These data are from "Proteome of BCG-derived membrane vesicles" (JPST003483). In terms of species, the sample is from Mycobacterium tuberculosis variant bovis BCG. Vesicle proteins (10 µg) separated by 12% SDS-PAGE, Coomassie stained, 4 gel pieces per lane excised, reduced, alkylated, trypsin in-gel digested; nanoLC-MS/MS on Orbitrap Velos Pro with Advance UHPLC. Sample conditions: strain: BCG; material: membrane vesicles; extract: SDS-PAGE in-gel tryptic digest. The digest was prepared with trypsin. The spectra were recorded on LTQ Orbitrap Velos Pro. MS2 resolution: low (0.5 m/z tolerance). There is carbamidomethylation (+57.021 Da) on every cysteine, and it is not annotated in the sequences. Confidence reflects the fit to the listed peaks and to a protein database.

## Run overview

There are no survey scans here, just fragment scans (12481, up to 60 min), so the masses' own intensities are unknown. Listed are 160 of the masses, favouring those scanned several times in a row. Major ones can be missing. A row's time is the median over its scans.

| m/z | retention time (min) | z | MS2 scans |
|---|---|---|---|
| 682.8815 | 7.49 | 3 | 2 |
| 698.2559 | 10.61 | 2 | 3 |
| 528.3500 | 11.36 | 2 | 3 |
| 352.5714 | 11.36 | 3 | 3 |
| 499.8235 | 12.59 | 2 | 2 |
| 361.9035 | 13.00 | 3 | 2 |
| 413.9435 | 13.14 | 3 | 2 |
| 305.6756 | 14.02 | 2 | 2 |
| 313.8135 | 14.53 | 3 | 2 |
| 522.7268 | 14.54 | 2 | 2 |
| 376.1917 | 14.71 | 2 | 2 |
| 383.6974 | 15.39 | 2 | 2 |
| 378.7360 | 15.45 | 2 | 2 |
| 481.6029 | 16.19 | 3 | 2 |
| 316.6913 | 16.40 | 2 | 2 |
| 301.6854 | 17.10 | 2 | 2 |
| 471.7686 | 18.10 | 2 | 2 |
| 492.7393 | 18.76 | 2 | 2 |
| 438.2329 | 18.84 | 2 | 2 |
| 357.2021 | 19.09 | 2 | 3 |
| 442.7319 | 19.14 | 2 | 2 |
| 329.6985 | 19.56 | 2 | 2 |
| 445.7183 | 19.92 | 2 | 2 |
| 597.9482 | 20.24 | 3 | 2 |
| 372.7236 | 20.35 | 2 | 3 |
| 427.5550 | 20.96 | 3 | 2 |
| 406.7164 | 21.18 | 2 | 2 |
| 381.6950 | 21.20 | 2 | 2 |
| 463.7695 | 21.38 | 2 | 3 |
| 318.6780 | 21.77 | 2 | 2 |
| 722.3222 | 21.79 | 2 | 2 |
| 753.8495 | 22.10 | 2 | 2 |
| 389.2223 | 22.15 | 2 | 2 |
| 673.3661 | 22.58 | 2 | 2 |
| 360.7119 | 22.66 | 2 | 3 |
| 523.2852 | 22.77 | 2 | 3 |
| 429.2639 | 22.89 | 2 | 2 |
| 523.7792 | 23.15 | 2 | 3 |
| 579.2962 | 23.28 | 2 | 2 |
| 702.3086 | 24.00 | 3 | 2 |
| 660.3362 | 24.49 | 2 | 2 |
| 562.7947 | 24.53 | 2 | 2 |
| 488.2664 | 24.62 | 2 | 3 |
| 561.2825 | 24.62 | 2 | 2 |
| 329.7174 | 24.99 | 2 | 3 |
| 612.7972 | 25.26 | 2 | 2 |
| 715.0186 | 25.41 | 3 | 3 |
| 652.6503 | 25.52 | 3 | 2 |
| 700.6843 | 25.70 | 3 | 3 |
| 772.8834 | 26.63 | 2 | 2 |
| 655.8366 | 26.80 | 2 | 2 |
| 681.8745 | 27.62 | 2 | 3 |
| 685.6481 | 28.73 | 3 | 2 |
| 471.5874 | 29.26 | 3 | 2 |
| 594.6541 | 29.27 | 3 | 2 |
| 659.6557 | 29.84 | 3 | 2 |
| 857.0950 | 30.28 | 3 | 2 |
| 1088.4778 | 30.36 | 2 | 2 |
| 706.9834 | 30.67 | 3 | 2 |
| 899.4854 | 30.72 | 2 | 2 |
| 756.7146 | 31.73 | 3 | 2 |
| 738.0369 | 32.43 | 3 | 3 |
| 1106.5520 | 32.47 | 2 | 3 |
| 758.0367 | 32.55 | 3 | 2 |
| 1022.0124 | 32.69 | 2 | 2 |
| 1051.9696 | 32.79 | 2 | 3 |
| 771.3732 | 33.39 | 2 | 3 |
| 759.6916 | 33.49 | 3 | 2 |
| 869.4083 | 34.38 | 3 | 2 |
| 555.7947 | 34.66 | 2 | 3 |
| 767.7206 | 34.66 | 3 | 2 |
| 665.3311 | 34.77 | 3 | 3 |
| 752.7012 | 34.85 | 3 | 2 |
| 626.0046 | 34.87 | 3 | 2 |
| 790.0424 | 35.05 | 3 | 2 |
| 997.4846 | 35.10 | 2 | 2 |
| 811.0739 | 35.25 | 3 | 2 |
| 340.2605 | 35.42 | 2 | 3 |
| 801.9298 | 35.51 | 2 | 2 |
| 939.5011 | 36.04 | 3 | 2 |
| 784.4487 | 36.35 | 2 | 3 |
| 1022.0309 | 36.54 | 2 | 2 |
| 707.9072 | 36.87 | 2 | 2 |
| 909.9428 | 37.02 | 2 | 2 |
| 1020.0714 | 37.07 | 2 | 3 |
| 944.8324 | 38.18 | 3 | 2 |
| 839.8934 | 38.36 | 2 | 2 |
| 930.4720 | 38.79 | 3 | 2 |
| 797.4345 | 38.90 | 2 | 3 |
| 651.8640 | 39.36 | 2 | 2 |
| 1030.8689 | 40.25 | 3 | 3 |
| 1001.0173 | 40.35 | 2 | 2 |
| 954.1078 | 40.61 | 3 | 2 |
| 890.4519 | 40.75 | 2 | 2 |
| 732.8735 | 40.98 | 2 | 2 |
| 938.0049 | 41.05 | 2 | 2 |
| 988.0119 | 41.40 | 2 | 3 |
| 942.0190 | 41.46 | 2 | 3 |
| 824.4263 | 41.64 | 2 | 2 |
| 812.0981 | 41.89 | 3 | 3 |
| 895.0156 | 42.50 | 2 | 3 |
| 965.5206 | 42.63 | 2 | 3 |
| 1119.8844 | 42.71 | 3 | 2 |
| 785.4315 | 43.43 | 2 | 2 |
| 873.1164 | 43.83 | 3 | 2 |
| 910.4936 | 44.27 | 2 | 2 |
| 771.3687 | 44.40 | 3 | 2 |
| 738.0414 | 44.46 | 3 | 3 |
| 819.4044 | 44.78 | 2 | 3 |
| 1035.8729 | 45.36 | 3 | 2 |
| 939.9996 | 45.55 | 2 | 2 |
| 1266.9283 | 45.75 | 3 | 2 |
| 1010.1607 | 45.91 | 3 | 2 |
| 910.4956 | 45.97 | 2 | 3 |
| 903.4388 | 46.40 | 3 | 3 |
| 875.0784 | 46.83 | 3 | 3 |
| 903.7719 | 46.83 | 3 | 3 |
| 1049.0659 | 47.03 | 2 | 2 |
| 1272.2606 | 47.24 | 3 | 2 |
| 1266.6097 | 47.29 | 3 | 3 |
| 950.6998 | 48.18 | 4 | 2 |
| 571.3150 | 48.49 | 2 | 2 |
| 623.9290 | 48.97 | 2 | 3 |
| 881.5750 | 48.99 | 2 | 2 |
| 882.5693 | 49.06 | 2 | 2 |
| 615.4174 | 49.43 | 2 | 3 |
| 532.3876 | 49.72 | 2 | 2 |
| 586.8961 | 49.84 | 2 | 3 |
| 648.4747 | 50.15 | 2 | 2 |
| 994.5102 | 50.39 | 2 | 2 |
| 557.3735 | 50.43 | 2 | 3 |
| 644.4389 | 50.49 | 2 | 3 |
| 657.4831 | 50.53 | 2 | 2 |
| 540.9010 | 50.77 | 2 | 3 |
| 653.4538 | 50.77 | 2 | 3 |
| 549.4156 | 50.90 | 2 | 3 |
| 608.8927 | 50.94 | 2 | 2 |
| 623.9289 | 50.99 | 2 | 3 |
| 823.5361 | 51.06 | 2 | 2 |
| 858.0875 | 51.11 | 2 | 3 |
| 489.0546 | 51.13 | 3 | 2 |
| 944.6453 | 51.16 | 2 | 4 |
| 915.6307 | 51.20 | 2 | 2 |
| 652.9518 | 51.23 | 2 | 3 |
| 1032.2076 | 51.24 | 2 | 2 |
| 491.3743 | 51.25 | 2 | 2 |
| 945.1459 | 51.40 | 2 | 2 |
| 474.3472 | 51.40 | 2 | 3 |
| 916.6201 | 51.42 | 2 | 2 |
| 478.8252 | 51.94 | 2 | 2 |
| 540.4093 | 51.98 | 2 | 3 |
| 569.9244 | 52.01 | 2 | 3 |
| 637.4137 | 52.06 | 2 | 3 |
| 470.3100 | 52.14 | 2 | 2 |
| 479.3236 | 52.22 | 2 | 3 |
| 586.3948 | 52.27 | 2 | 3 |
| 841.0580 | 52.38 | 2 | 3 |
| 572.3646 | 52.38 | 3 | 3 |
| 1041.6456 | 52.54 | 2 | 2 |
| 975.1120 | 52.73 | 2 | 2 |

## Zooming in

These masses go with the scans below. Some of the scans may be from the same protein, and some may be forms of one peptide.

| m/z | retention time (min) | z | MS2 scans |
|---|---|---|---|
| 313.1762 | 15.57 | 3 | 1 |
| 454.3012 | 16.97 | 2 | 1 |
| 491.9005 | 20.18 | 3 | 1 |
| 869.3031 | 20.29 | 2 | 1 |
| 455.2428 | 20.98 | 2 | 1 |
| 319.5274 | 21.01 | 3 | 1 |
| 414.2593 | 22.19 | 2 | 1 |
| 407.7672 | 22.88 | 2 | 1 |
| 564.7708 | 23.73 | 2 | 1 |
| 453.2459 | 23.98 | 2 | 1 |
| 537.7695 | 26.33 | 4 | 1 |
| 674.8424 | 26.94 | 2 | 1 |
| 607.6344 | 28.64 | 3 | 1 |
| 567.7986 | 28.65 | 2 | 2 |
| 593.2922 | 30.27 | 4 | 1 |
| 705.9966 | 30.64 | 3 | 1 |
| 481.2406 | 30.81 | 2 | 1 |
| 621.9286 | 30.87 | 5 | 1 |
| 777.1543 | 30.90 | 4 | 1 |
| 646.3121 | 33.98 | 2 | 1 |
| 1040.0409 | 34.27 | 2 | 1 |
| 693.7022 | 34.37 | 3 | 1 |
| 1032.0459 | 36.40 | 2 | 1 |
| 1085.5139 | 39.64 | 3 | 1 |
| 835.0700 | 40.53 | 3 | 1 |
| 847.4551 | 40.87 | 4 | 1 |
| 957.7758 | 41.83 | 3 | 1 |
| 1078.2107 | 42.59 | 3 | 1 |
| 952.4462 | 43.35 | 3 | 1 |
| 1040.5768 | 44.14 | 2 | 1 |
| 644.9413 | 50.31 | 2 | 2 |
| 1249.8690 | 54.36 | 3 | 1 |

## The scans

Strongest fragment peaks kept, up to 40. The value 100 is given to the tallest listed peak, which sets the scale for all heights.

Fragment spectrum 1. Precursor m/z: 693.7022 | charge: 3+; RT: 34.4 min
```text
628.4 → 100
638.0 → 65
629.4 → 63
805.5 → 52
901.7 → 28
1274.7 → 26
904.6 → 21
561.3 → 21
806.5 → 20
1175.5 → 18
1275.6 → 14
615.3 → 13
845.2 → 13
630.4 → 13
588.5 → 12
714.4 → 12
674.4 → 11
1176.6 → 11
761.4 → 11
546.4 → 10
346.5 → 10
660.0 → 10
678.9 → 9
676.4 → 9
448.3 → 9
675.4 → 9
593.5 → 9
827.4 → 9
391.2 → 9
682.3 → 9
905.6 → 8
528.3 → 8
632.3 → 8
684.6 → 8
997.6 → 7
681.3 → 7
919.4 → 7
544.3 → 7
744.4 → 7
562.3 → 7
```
Leading candidate: NYLGLAESAGAQVIPM[Oxidation]TTVK, secure, 99%
Protein: Cholesterol oxidase (choD, P9WMV9)
Fragment matches: 638.0 is b13++ | 805.5 is y7 | 901.7 is y18++ | 1274.7 is b13 | 904.6 is y8 | 561.3 is b5 | 806.5 is y7 isotope | 1175.5 is b12 | 1275.6 is b13 isotope | 615.3 is b6-NH3 | 845.2 is y17++ | 588.5 is b12++ | 674.4 is y6-H2O | 1176.6 is b12 isotope | 761.4 is b7 | 660.0 is y13++ | 448.3 is y4 | 391.2 is b3 | 905.6 is y8 isotope | 632.3 is b6 | 919.4 is b9 | 544.3 is b5-NH3 | 744.4 is b7-NH3 | 562.3 is b5 isotope

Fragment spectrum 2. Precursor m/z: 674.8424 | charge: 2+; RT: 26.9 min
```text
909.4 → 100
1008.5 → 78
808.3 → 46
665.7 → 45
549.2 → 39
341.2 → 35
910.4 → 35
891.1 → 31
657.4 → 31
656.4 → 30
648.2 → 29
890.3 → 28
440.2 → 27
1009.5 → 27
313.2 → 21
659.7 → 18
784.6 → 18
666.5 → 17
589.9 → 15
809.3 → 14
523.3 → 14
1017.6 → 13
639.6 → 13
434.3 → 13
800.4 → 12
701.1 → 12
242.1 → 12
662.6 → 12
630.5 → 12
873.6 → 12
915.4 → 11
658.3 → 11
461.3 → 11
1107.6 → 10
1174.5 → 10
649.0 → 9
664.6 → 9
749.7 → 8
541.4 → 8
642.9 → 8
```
Leading candidate: VAAVVTCVDCVR, secure, 99%
Protein: Zinc chaperone Rv0106 (Rv0106, P9WPI5)
Fragment matches: 909.4 is y7 | 1008.5 is y8 | 808.3 is y6 | 665.7 is prec-H2O++ | 549.2 is y4 | 341.2 is b4 | 910.4 is y7 isotope | 648.2 is y5 | 440.2 is b5 | 1009.5 is y8 isotope | 313.2 is a4 | 589.9 is y10++ | 809.3 is y6 isotope | 523.3 is b6-H2O | 434.3 is y3 | 800.4 is b8 | 242.1 is b3 | 915.4 is b9 | 1107.6 is y9 | 1174.5 is b11 | 649.0 is y5 isotope | 541.4 is b6

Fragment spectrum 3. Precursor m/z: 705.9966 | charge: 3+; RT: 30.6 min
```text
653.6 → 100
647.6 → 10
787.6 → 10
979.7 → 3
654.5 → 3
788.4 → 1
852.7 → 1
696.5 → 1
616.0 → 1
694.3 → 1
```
Leading candidate: SAPGTEPFVPDFDTGAHSQR, uncertain, 60%
Protein: Protein Rv0461 (Rv0461, I6X961), if the peptide is right
Fragment matches: 653.6 is y18+++ | 647.6 is y18-H2O+++ or y18-NH3+++ | 787.6 is y14++ | 979.7 is y18++

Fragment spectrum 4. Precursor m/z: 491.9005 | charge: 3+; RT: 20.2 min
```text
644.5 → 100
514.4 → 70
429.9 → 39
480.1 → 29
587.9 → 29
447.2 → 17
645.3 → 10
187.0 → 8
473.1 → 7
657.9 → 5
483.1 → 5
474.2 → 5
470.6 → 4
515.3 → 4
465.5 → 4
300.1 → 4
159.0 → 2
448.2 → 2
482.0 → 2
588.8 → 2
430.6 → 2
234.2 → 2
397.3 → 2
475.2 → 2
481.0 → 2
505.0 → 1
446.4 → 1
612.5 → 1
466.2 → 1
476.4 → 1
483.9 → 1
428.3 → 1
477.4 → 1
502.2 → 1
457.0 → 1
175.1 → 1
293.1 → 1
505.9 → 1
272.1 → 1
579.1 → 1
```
Leading candidate: GELM[Oxidation]PHYQQAQR, secure, 99%
Protein: Cholesterol oxidase (choD, P9WMV9)
Fragment matches: 644.5 is y10++ | 514.4 is y8++ | 429.9 is y10+++ | 587.9 is y9++ | 447.2 is b4 | 187.0 is b2 | 473.1 is y11+++ | 300.1 is b3 | 159.0 is a2 | 448.2 is b4 isotope

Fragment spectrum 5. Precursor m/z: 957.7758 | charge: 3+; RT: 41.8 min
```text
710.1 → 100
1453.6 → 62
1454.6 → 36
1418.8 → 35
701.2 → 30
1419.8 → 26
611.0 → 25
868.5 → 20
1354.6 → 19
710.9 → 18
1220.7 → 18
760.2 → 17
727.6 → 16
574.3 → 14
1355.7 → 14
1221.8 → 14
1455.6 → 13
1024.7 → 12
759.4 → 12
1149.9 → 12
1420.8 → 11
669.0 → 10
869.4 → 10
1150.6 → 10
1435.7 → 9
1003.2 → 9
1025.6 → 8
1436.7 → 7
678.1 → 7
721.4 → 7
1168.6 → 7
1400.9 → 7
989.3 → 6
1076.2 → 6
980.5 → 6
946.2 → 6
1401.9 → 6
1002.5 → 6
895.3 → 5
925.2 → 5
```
Leading candidate: EVADEM[Oxidation]GFGDTWVPTPVGVFFGPDGTK, probable, 90%
Protein: Cholesterol oxidase (choD, P9WMV9)
Fragment matches: 710.1 is y14++ | 1453.6 is b13 | 1454.6 is b13 isotope | 1418.8 is y14 | 701.2 is y14-H2O++ | 1419.8 is y14 isotope | 611.0 is y12++ | 868.5 is y8 | 1354.6 is b12 | 1220.7 is y12 | 727.6 is b13++ | 574.3 is y6 | 1355.7 is b12 isotope | 1221.8 is y12 isotope | 1024.7 is y10 | 759.4 is y15++ | 1149.9 is b21++ | 869.4 is y8 isotope | 1150.6 is b11-H2O | 1435.7 is b13-H2O | 1025.6 is y10 isotope | 1436.7 is b13-H2O isotope | 721.4 is y7 | 1168.6 is b11 | 989.3 is y19++ | 1076.2 is b20++ | 1002.5 is b19++ | 895.3 is b8

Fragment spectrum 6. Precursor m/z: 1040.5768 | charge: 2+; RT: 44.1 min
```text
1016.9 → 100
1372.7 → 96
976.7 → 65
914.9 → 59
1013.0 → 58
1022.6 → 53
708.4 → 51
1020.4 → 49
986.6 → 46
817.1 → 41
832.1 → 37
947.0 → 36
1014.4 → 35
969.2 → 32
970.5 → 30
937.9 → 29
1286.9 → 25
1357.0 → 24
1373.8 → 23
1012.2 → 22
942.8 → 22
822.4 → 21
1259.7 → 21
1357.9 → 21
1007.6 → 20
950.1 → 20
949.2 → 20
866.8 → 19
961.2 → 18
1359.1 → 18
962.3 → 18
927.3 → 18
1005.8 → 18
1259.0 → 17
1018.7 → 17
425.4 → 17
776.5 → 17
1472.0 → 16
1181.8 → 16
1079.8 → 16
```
Leading candidate: none found

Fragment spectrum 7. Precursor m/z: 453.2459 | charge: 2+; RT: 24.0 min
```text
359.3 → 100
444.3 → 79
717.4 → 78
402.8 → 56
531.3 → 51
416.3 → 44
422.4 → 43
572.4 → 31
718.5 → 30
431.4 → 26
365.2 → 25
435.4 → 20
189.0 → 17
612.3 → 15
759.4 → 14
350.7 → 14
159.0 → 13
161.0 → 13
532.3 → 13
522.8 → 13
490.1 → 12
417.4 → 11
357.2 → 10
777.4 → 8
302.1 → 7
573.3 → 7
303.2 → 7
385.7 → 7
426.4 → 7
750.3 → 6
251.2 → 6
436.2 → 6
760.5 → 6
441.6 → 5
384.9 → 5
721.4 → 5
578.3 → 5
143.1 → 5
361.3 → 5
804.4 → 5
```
Leading candidate: TSWDLRK, secure, 99%
Protein: Cholesterol oxidase (choD, P9WMV9)
Fragment matches: 359.3 is y5++ | 444.3 is prec-H2O++ | 717.4 is y5 | 402.8 is y6++ | 531.3 is y4 | 416.3 is y3 | 718.5 is y5 isotope | 189.0 is b2 | 759.4 is b6 | 159.0 is immonium W | 161.0 is a2 | 532.3 is y4 isotope | 490.1 is b4 | 417.4 is y3 isotope | 357.2 is b3-H2O | 760.5 is b6 isotope | 804.4 is y6

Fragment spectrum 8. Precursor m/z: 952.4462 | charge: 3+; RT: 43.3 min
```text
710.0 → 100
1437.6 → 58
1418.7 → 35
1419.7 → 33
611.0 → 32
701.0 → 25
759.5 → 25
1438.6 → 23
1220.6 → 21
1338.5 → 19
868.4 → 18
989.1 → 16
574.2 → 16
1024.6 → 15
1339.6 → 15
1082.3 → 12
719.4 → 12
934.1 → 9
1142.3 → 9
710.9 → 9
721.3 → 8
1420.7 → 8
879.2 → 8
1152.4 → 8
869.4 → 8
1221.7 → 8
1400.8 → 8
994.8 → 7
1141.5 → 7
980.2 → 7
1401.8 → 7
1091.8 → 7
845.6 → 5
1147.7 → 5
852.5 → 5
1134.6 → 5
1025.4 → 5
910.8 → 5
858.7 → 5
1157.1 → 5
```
Relative to scan 5, this peptide measures about 15.99 Da lighter. The peaks in common include that scan's y8, y10, y12, y12++, y14, y14++, y15++ and y19++. Shifted by that mass, divided by the ion's charge: that scan's b8 to 879.2, b11 to 1152.4, b12 to 1338.5, b13 to 1437.6, b13++ to 719.4.
Leading candidate: EVADEMGFGDTWVPTPVGVFFGPDGTK, probable, 90%
Protein: Cholesterol oxidase (choD, P9WMV9)
Fragment matches: 710.0 is y14++ | 1437.6 is b13 | 1418.7 is y14 | 1419.7 is y14 isotope | 611.0 is y12++ | 701.0 is y14-H2O++ | 759.5 is y15++ | 1438.6 is b13 isotope | 1220.6 is y12 | 1338.5 is b12 | 868.4 is y8 | 989.1 is y19++ | 574.2 is y6 | 1024.6 is y10 | 1339.6 is b12 isotope | 719.4 is b13++ | 721.3 is y7 | 879.2 is b8 | 1152.4 is b11 | 869.4 is y8 isotope | 1221.7 is y12 isotope | 1400.8 is y14-H2O | 1141.5 is b21++ | 1401.8 is y14-H2O isotope | 852.5 is y16++

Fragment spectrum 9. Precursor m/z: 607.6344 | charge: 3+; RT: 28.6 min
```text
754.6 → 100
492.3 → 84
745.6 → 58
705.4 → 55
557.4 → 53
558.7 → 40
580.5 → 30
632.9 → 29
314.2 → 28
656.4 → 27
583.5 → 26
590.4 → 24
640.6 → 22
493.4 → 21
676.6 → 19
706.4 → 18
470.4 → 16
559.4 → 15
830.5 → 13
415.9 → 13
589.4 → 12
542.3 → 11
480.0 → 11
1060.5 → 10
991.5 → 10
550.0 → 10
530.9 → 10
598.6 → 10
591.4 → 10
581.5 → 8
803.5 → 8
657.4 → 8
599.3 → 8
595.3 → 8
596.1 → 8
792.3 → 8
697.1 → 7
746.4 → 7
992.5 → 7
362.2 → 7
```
Leading candidate: MPTVRAVNCSSERASR, probable, 90%
Protein: Uncharacterized protein (ERS007688_04542, A0A0U0SW62)
Fragment matches: 705.4 is y6 | 557.4 is a5 | 558.7 is b10++ | 656.4 is b6 | 583.5 is y10++ | 706.4 is y6 isotope | 550.0 is b10-H2O++ or b15+++ | 657.4 is b6 isotope | 792.3 is y7 | 697.1 is y12++

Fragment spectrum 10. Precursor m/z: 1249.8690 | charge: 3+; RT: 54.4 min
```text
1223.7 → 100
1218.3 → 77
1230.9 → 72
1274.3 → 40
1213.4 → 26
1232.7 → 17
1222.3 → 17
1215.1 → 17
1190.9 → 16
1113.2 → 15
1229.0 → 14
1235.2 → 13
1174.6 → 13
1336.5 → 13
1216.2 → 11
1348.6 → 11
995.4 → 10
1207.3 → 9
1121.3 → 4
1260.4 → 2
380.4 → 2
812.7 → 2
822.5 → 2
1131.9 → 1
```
Leading candidate: no peptide assigned

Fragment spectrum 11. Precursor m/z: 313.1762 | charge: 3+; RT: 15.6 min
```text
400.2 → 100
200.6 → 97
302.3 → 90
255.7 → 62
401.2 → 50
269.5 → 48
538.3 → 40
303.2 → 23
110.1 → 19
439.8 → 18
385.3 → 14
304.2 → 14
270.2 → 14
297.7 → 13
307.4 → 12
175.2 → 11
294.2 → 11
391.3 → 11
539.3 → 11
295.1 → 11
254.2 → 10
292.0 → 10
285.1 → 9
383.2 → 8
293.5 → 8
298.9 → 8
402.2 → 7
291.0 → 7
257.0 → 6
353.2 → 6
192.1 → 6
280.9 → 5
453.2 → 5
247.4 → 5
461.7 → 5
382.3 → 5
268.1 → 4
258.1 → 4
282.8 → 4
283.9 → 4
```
Leading candidate: RPFHPQR, secure, 99%
Protein: Zinc chaperone Rv0106 (Rv0106, P9WPI5)
Fragment matches: 400.2 is y3 | 200.6 is y3++ | 269.5 is b4++ or y4++ | 538.3 is b4 | 303.2 is y2 | 110.1 is immonium H | 307.4 is prec-H2O+++ | 175.2 is y1 | 391.3 is y6++ | 539.3 is b4 isotope | 254.2 is b2 | 285.1 is y2-H2O | 383.2 is b3-H2O or y3-NH3

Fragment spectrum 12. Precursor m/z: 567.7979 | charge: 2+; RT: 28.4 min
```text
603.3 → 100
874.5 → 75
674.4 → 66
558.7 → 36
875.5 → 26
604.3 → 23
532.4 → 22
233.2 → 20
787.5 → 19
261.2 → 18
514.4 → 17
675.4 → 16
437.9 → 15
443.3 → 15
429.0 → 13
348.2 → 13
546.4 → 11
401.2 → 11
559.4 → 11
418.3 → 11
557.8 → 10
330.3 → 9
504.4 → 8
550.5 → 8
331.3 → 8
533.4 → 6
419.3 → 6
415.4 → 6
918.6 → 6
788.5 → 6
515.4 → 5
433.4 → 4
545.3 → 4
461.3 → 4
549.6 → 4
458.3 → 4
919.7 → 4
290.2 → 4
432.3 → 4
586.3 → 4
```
Leading candidate: FLSLAGQQDR, secure, 99%
Protein: Protein Rv0461 (Rv0461, I6X961)
Fragment matches: 603.3 is y5 | 874.5 is y8 | 674.4 is y6 | 558.7 is prec-H2O++ | 875.5 is y8 isotope | 604.3 is y5 isotope | 532.4 is b5 | 233.2 is a2 | 787.5 is y7 | 261.2 is b2 | 514.4 is b5-H2O | 675.4 is y6 isotope | 437.9 is y8++ | 443.3 is b4-H2O | 429.0 is y8-H2O++ | 348.2 is b3 | 546.4 is y4 | 401.2 is y3-NH3 | 418.3 is y3 | 330.3 is b3-H2O | 504.4 is a5 | 533.4 is b5 isotope | 788.5 is y7 isotope | 433.4 is a4 | 461.3 is b4 | 290.2 is y2 | 586.3 is y5-NH3

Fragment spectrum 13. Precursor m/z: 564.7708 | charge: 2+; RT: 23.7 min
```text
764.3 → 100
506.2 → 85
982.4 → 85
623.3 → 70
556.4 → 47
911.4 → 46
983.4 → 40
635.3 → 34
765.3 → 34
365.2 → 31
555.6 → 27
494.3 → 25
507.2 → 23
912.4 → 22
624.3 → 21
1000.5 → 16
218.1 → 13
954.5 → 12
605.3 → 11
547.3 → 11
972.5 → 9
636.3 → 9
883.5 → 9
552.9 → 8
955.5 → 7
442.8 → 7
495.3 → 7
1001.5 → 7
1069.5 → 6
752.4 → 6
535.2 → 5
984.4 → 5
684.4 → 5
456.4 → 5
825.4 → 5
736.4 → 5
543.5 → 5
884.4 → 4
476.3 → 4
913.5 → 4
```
Leading candidate: RFSDEEFAK, secure, 99%
Protein: Cholesterol oxidase (choD, P9WMV9)
Fragment matches: 764.3 is b6 | 506.2 is b4 | 982.4 is b8 | 623.3 is y5 | 911.4 is b7 | 983.4 is b8 isotope | 635.3 is b5 | 765.3 is b6 isotope | 365.2 is y3 | 555.6 is prec-H2O++ | 494.3 is y4 | 507.2 is b4 isotope | 912.4 is b7 isotope | 624.3 is y5 isotope | 218.1 is y2 | 954.5 is y8-H2O or a8 | 605.3 is y5-H2O | 972.5 is y8 | 636.3 is b5 isotope | 883.5 is a7 | 495.3 is y4 isotope | 825.4 is y7 | 736.4 is a6 | 476.3 is y4-H2O

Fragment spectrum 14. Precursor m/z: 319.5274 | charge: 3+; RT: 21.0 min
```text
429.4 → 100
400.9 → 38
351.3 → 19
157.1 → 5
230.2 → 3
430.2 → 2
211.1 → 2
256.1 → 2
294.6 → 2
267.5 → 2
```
Leading candidate: VGVLEAGRR, secure, 99%
Protein: Cholesterol oxidase (choD, P9WMV9)
Fragment matches: 429.4 is y8++ | 400.9 is y7++ | 351.3 is y6++ | 230.2 is y4++ | 256.1 is b3

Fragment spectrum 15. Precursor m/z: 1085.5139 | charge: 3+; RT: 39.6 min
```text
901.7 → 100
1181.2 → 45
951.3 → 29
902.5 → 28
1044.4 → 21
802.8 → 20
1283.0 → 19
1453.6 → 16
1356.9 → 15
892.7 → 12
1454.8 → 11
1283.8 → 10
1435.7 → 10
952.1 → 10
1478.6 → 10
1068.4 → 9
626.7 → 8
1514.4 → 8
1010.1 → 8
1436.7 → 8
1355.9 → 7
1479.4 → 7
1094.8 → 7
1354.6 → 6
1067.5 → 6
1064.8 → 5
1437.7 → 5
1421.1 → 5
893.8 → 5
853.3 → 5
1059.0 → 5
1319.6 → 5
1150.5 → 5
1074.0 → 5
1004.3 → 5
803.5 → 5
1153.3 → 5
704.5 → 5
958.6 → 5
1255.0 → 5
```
Against scan 5, the neutral mass is about 383.21 Da heavier. The peaks in common include that scan's b12 and b13. Moved by the same mass, divided by the ion's charge: scan 5's y12++ to 802.8 (y16++ here), y14++ to 901.7 (y18++ here), y15++ to 951.3 (y19++ here).
Leading candidate: EVADEM[Oxidation]GFGDTWVPTPVGVFFGPDGTKTPGK, probable, 90%
Protein: Cholesterol oxidase (choD, P9WMV9)
Fragment matches: 901.7 is y18++ | 951.3 is y19++ | 1044.4 is y20++ | 802.8 is y16++ | 1283.0 is y25++ | 1453.6 is b13 | 892.7 is y18-H2O++ | 1454.8 is b13 isotope | 1435.7 is b13-H2O | 1478.6 is y28++ | 626.7 is y12++ | 1436.7 is b13-H2O isotope | 1094.8 is y21++ | 1354.6 is b12 | 1067.5 is b10 | 853.3 is y17++ | 1150.5 is b11-H2O | 704.5 is y14++

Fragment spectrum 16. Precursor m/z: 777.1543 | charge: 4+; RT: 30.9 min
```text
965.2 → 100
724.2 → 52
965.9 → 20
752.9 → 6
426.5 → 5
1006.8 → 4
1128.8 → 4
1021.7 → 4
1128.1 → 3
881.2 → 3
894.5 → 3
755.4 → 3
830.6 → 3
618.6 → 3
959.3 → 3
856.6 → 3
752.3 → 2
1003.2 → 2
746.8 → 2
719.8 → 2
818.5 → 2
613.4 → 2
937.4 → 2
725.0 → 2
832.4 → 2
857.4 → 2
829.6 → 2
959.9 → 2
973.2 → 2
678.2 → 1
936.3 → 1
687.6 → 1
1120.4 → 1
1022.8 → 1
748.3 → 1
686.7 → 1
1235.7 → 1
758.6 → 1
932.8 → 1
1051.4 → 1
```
Leading candidate: VNPDLDLTHGVAITSSIHPTADTHIEPVR, secure, 99%
Protein: Cholesterol oxidase (choD, P9WMV9)
Fragment matches: 965.2 is y27+++ | 724.2 is b14++ | 1128.1 is b22++ | 881.2 is y16++ | 830.6 is y15++ | 856.6 is y24+++

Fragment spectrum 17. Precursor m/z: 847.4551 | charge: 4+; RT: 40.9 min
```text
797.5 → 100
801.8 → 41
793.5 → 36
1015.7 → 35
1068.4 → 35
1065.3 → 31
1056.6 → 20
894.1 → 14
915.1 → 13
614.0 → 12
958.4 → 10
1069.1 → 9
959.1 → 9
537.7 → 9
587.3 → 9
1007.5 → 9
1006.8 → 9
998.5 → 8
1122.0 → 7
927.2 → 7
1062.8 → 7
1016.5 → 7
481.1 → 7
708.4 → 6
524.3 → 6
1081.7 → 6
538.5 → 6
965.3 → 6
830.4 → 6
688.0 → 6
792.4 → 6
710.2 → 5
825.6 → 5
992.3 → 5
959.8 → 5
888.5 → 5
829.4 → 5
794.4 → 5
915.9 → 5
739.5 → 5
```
Leading candidate: AIPIVDVPVQLIVNSQDPYVRPYGYDQTAR, probable, 90%
Protein: Probable oxidoreductase EphD (ephD, P9WGS3)
Fragment matches: 793.5 is y13++ | 1015.7 is y17++ | 1068.4 is y28+++ | 1065.3 is y18++ | 894.1 is y23+++ | 915.1 is y15++ | 614.0 is y10++ | 958.4 is y16++ | 1006.8 is y17-H2O++ or y17-NH3++ | 998.5 is y26+++ | 708.4 is b7 | 792.4 is y7-H2O

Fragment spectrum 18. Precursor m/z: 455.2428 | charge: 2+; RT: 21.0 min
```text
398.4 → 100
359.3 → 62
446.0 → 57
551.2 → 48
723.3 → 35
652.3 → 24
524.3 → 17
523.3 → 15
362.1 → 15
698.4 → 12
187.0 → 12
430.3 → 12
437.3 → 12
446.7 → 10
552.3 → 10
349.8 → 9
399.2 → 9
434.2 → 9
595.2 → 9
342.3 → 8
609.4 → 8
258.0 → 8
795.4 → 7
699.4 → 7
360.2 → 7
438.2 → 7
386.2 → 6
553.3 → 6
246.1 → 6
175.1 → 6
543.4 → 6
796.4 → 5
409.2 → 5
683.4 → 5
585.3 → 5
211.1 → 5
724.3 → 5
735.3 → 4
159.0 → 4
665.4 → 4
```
Leading candidate: unknown

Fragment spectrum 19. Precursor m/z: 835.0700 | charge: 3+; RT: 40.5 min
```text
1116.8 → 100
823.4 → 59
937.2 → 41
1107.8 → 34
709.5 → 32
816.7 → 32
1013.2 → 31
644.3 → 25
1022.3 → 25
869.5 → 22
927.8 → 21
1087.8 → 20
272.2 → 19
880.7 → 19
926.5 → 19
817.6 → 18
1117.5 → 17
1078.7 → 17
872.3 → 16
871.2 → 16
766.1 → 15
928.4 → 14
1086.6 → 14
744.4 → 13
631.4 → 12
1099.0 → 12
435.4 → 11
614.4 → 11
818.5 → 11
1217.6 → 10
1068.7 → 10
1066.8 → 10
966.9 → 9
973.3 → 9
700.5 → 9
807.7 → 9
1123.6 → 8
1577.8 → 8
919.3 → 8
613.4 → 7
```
Leading candidate: GSNAMGLLQTLMTDGSGPQGTDVPR, secure, 99%
Protein: Cholesterol oxidase (choD, P9WMV9)
Fragment matches: 1116.8 is b23++ | 937.2 is y18++ | 1107.8 is b23-H2O++ | 709.5 is y14++ | 816.7 is y16++ | 1013.2 is y20-H2O++ | 644.3 is y6 | 1022.3 is y20++ | 869.5 is y8 | 1087.8 is y21++ | 272.2 is y2 | 880.7 is y17++ | 926.5 is y9 | 1078.7 is y21-H2O++ | 766.1 is y15++ | 1086.6 is b11 | 744.4 is b8 | 631.4 is b7 | 435.4 is y8++ | 1217.6 is b12 | 1066.8 is b22++ | 700.5 is y14-H2O++ | 1577.8 is b16 | 613.4 is b7-H2O

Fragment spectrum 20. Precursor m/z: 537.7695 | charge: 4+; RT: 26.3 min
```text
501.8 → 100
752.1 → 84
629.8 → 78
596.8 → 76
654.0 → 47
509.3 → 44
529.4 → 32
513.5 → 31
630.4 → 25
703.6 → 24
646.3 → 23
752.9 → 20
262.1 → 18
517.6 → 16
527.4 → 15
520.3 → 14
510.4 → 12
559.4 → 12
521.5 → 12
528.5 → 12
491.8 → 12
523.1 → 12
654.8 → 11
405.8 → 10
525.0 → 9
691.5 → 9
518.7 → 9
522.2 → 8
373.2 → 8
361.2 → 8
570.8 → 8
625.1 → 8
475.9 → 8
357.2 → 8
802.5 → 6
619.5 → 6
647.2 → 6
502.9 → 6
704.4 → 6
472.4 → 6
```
Leading candidate: NM[Oxidation]VGDIPVDQIHHSETLAR, secure, 99%
Protein: Probable oxidoreductase EphD (ephD, P9WGS3)
Fragment matches: 501.8 is y13+++ | 752.1 is y13++ | 629.8 is y17+++ | 654.0 is y11++ | 703.6 is y12++ | 646.3 is b6 | 262.1 is b2 | 491.8 is b13+++ | 361.2 is b3 | 475.9 is y8++ | 647.2 is b6 isotope

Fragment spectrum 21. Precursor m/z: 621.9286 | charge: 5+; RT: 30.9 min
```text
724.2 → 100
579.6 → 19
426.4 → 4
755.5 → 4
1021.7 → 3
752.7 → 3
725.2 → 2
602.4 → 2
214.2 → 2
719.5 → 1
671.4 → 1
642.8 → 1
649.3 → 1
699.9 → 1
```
Leading candidate: VNPDLDLTHGVAITSSIHPTADTHIEPVR, uncertain, 60%
Protein: Cholesterol oxidase (choD, P9WMV9), if the peptide is right
Fragment matches: 724.2 is b14++ | 752.7 is b22+++ | 214.2 is b2

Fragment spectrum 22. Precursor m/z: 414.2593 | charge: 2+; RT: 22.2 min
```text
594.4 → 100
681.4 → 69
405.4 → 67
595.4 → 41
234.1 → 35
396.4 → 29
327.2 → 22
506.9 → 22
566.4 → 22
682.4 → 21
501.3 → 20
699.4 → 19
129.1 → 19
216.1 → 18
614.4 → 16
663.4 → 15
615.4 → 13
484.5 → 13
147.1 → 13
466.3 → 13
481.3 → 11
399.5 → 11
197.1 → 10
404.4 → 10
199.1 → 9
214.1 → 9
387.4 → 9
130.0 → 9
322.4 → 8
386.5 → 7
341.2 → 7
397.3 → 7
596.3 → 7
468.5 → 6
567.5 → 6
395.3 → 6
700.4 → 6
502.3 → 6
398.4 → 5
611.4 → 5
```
Leading candidate: GRLPGLSK, secure, 99%
Protein: Cholesterol oxidase (choD, P9WMV9)
Fragment matches: 594.4 is b6 | 681.4 is b7 | 405.4 is prec-H2O++ | 595.4 is b6 isotope | 234.1 is y2 | 327.2 is b3 | 566.4 is a6 | 682.4 is b7 isotope | 501.3 is y5 | 129.1 is y1-H2O | 216.1 is y2-H2O | 614.4 is y6 | 663.4 is b7-H2O | 147.1 is y1 | 481.3 is b5 | 197.1 is b2-NH3 | 404.4 is y4 | 214.1 is b2 | 341.2 is b7++ | 502.3 is y5 isotope

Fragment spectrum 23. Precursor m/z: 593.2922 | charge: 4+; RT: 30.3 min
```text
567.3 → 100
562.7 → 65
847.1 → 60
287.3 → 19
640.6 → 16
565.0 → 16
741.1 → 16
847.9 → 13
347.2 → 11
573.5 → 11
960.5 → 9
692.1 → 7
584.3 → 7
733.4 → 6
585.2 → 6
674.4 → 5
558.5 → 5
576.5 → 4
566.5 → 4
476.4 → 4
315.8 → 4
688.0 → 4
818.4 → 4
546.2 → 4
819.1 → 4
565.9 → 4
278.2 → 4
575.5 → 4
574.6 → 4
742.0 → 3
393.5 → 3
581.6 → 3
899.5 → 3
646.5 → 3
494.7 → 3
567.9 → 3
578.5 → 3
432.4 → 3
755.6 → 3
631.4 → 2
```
Leading candidate: no confident match

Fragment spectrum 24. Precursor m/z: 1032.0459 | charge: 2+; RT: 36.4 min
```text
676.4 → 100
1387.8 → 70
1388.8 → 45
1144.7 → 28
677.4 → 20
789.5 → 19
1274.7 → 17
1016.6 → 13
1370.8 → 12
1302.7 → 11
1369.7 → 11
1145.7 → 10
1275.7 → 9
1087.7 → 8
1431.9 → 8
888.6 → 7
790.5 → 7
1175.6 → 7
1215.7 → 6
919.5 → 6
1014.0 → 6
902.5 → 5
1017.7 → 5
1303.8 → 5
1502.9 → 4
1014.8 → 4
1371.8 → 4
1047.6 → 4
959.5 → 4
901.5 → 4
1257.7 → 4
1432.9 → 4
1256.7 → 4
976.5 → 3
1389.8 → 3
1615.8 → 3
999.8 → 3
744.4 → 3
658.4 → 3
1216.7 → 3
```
Against scan 1, the neutral mass is about 16.01 Da lighter. Recurring here: that scan's b9, b12 and b13. Shifted by that mass: that scan's y7 to 789.5, y8 to 888.6.
Leading candidate: NYLGLAESAGAQVIPMTTVK, secure, 99%
Protein: Cholesterol oxidase (choD, P9WMV9)
Fragment matches: 676.4 is y6 | 1387.8 is b14 | 1388.8 is b14 isotope | 1144.7 is y11 | 677.4 is y6 isotope | 789.5 is y7 | 1274.7 is b13 | 1016.6 is y9 | 1370.8 is b14-NH3 | 1302.7 is y13 | 1369.7 is b14-H2O | 1145.7 is y11 isotope | 1275.7 is b13 isotope | 1087.7 is y10 | 1431.9 is y14 | 888.6 is y8 | 790.5 is y7 isotope | 1175.6 is b12 | 1215.7 is y12 | 919.5 is b9 | 902.5 is b9-NH3 | 1017.7 is y9 isotope | 1303.8 is y13 isotope | 1502.9 is y15 | 1371.8 is b14-NH3 isotope | 1047.6 is b11 | 959.5 is b10-NH3 | 901.5 is b9-H2O | 1257.7 is b13-NH3 | 1432.9 is y14 isotope | 1256.7 is b13-H2O | 976.5 is b10 | 744.4 is b7-NH3 | 658.4 is y6-H2O | 1216.7 is y12 isotope

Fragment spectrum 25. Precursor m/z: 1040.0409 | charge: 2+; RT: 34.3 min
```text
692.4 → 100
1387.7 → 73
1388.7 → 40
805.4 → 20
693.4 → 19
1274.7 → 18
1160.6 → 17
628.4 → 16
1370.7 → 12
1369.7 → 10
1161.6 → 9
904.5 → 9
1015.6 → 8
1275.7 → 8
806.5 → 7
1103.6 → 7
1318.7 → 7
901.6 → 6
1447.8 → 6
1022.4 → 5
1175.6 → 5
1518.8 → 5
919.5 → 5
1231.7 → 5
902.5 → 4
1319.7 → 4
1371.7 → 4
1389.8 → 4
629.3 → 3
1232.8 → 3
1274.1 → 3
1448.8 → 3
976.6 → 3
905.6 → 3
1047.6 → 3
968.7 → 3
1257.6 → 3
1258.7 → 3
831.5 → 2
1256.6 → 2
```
Same neutral mass as scan 1, at another charge and at about the same time. The peaks in common include that scan's b9, b12, b13, y7 and y8.
Leading candidate: NYLGLAESAGAQVIPM[Oxidation]TTVK, secure, 99%
Protein: Cholesterol oxidase (choD, P9WMV9)
Fragment matches: 692.4 is y6 | 1387.7 is b14 | 1388.7 is b14 isotope | 805.4 is y7 | 693.4 is y6 isotope | 1274.7 is b13 | 1160.6 is y11 | 1370.7 is b14-NH3 | 1369.7 is b14-H2O | 1161.6 is y11 isotope | 904.5 is y8 | 1015.6 is y9-NH3 | 1275.7 is b13 isotope | 806.5 is y7 isotope | 1103.6 is y10 | 1318.7 is y13 | 1447.8 is y14 | 1175.6 is b12 | 1518.8 is y15 | 919.5 is b9 | 1231.7 is y12 | 1319.7 is y13 isotope | 1371.7 is b14-NH3 isotope | 1232.8 is y12 isotope | 1448.8 is y14 isotope | 976.6 is b10 | 905.6 is y8 isotope | 1047.6 is b11 | 1257.6 is b13-NH3 | 1258.7 is b13-NH3 isotope | 831.5 is b8-NH3 | 1256.6 is b13-H2O

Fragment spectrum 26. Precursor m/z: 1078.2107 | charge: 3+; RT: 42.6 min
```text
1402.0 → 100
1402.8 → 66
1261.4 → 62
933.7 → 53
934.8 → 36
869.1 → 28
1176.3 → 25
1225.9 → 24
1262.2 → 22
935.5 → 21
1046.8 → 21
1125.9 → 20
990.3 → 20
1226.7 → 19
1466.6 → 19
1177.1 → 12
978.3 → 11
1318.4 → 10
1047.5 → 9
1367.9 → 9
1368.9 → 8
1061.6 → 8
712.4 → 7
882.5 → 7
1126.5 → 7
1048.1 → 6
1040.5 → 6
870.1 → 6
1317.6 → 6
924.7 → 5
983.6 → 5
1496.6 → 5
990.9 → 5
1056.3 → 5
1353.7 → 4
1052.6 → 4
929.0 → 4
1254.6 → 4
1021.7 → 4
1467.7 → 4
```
Leading candidate: DSVEPAIAVTSALLEPTWWEGDRPPAAEPK, probable, 90%
Protein: Esterase of the alpha-beta hydrolase superfamily (A4S10_03224, A0A0E8NSG4)
Fragment matches: 1402.0 is y26++ | 1261.4 is y23++ | 933.7 is y16++ | 869.1 is y15++ | 1176.3 is y21++ | 1225.9 is y22++ | 1046.8 is y18++ | 1125.9 is y20++ | 990.3 is y17++ | 1466.6 is y27++ | 978.3 is y27+++ | 1367.9 is b14 | 1368.9 is b14 isotope | 712.4 is b7 | 882.5 is b9 | 1317.6 is y24++ | 983.6 is b10 | 1052.6 is b11-H2O | 1254.6 is b13

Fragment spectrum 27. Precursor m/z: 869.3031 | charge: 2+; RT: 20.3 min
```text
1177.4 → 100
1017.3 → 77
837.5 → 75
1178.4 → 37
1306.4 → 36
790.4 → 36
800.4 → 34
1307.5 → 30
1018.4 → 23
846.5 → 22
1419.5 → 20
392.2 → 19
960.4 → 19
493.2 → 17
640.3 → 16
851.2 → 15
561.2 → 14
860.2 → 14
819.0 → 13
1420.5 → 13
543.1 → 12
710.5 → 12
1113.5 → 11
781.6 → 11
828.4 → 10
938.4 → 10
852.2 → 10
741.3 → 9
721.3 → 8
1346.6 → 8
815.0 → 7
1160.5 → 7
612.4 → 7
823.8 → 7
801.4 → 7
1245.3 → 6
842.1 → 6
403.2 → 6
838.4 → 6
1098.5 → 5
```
Leading candidate: TGCLECGCCM[Oxidation]TGCR, secure, 99%
Protein: Cholesterol oxidase (choD, P9WMV9)
Fragment matches: 1177.4 is y9 | 1017.3 is y8 | 1178.4 is y9 isotope | 1306.4 is y10 | 790.4 is y12++ | 800.4 is y6 | 1307.5 is y10 isotope | 1018.4 is y8 isotope | 1419.5 is y11 | 392.2 is y3 | 960.4 is y7 | 493.2 is y4 | 640.3 is y5 | 561.2 is b5 | 860.2 is prec-H2O++ | 819.0 is y13++ | 1420.5 is y11 isotope | 543.1 is b5-H2O | 710.5 is y11++ | 938.4 is b8 | 721.3 is b6 | 1346.6 is b11 | 801.4 is y6 isotope | 1245.3 is b10 | 1098.5 is b9

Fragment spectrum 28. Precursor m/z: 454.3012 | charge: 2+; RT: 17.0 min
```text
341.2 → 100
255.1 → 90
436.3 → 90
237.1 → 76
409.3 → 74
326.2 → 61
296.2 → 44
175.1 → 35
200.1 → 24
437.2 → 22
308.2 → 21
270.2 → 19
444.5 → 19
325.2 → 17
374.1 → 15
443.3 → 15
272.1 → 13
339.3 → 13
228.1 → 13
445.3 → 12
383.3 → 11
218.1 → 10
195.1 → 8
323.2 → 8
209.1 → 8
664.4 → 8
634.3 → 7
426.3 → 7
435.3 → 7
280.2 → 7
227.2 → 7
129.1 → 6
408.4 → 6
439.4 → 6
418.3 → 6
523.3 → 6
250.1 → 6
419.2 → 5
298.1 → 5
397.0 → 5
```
Leading candidate: unassigned

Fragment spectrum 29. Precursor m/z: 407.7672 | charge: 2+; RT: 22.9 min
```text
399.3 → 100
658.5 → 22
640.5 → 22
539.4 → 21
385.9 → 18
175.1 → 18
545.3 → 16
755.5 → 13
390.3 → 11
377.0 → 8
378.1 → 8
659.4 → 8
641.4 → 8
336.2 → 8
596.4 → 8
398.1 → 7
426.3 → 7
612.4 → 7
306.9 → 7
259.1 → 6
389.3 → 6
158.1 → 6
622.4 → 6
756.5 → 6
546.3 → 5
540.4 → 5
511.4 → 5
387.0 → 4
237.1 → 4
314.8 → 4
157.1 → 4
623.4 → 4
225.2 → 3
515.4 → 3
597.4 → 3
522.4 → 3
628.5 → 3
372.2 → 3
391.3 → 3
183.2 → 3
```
Leading candidate: RLGVLTR, secure, 99%
Protein: Cholesterol oxidase (choD, P9WMV9)
Fragment matches: 658.5 is y6 | 640.5 is b6 | 539.4 is b5 | 175.1 is y1 | 545.3 is y5 | 659.4 is y6 isotope | 426.3 is b4 | 612.4 is a6 | 259.1 is y2-NH3 | 389.3 is y3 | 158.1 is y1-NH3 | 622.4 is b6-H2O | 546.3 is y5 isotope | 540.4 is b5 isotope | 511.4 is a5 | 157.1 is y1-H2O | 522.4 is b5-NH3 | 372.2 is y3-NH3

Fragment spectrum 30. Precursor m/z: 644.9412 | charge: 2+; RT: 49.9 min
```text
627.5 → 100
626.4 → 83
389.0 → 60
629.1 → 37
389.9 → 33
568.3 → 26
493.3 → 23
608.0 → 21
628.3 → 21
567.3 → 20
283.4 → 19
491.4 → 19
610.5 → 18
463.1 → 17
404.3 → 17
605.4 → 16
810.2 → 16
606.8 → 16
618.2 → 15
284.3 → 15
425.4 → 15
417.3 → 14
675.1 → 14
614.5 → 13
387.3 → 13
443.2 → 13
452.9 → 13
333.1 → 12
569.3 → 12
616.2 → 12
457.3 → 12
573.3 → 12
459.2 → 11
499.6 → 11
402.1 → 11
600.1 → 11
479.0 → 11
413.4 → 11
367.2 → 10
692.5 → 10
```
Leading candidate: no peptide assigned

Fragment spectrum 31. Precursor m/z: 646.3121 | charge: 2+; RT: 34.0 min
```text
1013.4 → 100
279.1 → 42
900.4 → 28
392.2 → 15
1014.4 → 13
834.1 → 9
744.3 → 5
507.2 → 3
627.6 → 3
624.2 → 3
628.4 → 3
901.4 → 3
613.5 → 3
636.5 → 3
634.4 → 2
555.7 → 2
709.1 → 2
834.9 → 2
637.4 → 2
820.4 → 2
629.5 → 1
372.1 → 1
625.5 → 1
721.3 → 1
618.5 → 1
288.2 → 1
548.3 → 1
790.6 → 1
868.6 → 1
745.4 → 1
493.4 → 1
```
Leading candidate: M[Oxidation]SHCLVGVIPY, probable, 90%
Protein: Protein Rv0461 (Rv0461, I6X961)
Fragment matches: 1013.4 is b9 | 279.1 is y2 | 900.4 is b8 | 392.2 is y3 | 1014.4 is b9 isotope | 744.3 is b6 | 507.2 is b9++ | 901.4 is b8 isotope | 555.7 is b10++ | 372.1 is b3 | 745.4 is b6 isotope

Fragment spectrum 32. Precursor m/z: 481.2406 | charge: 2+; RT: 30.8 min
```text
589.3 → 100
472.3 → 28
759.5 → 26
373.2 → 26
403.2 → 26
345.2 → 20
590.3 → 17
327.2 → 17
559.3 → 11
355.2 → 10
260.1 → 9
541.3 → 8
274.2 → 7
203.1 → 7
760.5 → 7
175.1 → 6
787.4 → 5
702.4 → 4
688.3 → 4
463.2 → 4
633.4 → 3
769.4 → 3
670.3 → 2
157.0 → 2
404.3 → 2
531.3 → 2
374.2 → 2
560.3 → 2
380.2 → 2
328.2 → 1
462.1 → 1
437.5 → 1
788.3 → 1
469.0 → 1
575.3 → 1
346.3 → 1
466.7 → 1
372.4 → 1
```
Leading candidate: SDGLWEVR, secure, 99%
Protein: Cholesterol oxidase (choD, P9WMV9)
Fragment matches: 589.3 is y4 | 472.3 is prec-H2O++ | 759.5 is y6 | 373.2 is b4 | 403.2 is y3 | 345.2 is a4 | 590.3 is y4 isotope | 559.3 is b5 | 355.2 is b4-H2O | 260.1 is b3 | 541.3 is b5-H2O | 274.2 is y2 | 203.1 is b2 | 760.5 is y6 isotope | 787.4 is b7 | 702.4 is y5 | 688.3 is b6 | 769.4 is b7-H2O | 670.3 is b6-H2O | 404.3 is y3 isotope | 374.2 is b4 isotope | 560.3 is b5 isotope | 788.3 is b7 isotope

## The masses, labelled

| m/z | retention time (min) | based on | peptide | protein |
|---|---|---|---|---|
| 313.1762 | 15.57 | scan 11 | RPFHPQR | Rv0106 |
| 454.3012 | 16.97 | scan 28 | not assigned | - |
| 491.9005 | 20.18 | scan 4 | GELM[Oxidation]PHYQQAQR | choD |
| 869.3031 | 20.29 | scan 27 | TGCLECGCCM[Oxidation]TGCR | choD |
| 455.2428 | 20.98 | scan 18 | not assigned | - |
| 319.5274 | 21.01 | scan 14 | VGVLEAGRR | choD |
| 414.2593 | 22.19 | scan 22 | GRLPGLSK | choD |
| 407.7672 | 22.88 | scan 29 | RLGVLTR | choD |
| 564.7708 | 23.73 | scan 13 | RFSDEEFAK | choD |
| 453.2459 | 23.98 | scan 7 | TSWDLRK | choD |
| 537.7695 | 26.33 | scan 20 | NM[Oxidation]VGDIPVDQIHHSETLAR | ephD |
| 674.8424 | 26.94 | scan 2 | VAAVVTCVDCVR | Rv0106 |
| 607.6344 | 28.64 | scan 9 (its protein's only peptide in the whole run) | MPTVRAVNCSSERASR | Uncharacterized protein (A0A0U0SW62) (rests on one peptide) |
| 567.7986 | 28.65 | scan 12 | FLSLAGQQDR | Rv0461 |
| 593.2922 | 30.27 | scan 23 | not assigned | - |
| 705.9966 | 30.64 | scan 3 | SAPGTEPFVPDFDTGAHSQR (uncertain) | Rv0461, if the peptide is right |
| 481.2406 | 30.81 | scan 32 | SDGLWEVR | choD |
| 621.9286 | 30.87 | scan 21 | VNPDLDLTHGVAITSSIHPTADTHIEPVR (uncertain) | choD, if the peptide is right |
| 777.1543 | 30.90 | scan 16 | VNPDLDLTHGVAITSSIHPTADTHIEPVR | choD |
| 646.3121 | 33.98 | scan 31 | M[Oxidation]SHCLVGVIPY | Rv0461 |
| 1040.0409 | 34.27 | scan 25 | NYLGLAESAGAQVIPM[Oxidation]TTVK | choD |
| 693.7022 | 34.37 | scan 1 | NYLGLAESAGAQVIPM[Oxidation]TTVK | choD |
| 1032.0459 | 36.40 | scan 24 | NYLGLAESAGAQVIPMTTVK | choD |
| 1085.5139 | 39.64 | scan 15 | EVADEM[Oxidation]GFGDTWVPTPVGVFFGPDGTKTPGK | choD |
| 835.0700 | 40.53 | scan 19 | GSNAMGLLQTLMTDGSGPQGTDVPR | choD |
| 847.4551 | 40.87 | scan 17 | AIPIVDVPVQLIVNSQDPYVRPYGYDQTAR | ephD |
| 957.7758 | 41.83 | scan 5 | EVADEM[Oxidation]GFGDTWVPTPVGVFFGPDGTK | choD |
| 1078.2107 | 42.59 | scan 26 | DSVEPAIAVTSALLEPTWWEGDRPPAAEPK | Esterase of the alpha-beta hydrolase superfamily (A0A0E8NSG4) |
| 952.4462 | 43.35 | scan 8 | EVADEMGFGDTWVPTPVGVFFGPDGTK | choD |
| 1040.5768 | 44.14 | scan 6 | not assigned | - |
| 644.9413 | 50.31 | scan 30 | not assigned | - |
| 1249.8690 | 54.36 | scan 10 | not assigned | - |

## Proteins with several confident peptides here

- Scans 1, 4, 5, 7, 8, 13, 14, 15, 16, 19, 22, 24, 25, 27, 29 and 32: 13 peptides of Cholesterol oxidase (choD, P9WMV9). These scans cover residues 30-53, 114-125, 144-174, 189-202, 212-231, 237-244, 284-298, 312-340 and 344-368 of its 578 residues. Scan 21 may belong here too.
- Scans 2 and 11: 2 peptides of Zinc chaperone Rv0106 (Rv0106, P9WPI5). These scans cover residues 128-139 and 244-250 of its 398 residues.
- Scans 12 and 31: 2 peptides of Protein Rv0461 (Rv0461, I6X961). These scans cover residues 39-48 and 190-200 of its 200 residues. Scan 3 may belong here too.
- Scans 17 and 20: 2 peptides of Probable oxidoreductase EphD (ephD, P9WGS3). These scans cover residues 194-212 and 237-266 of its 592 residues.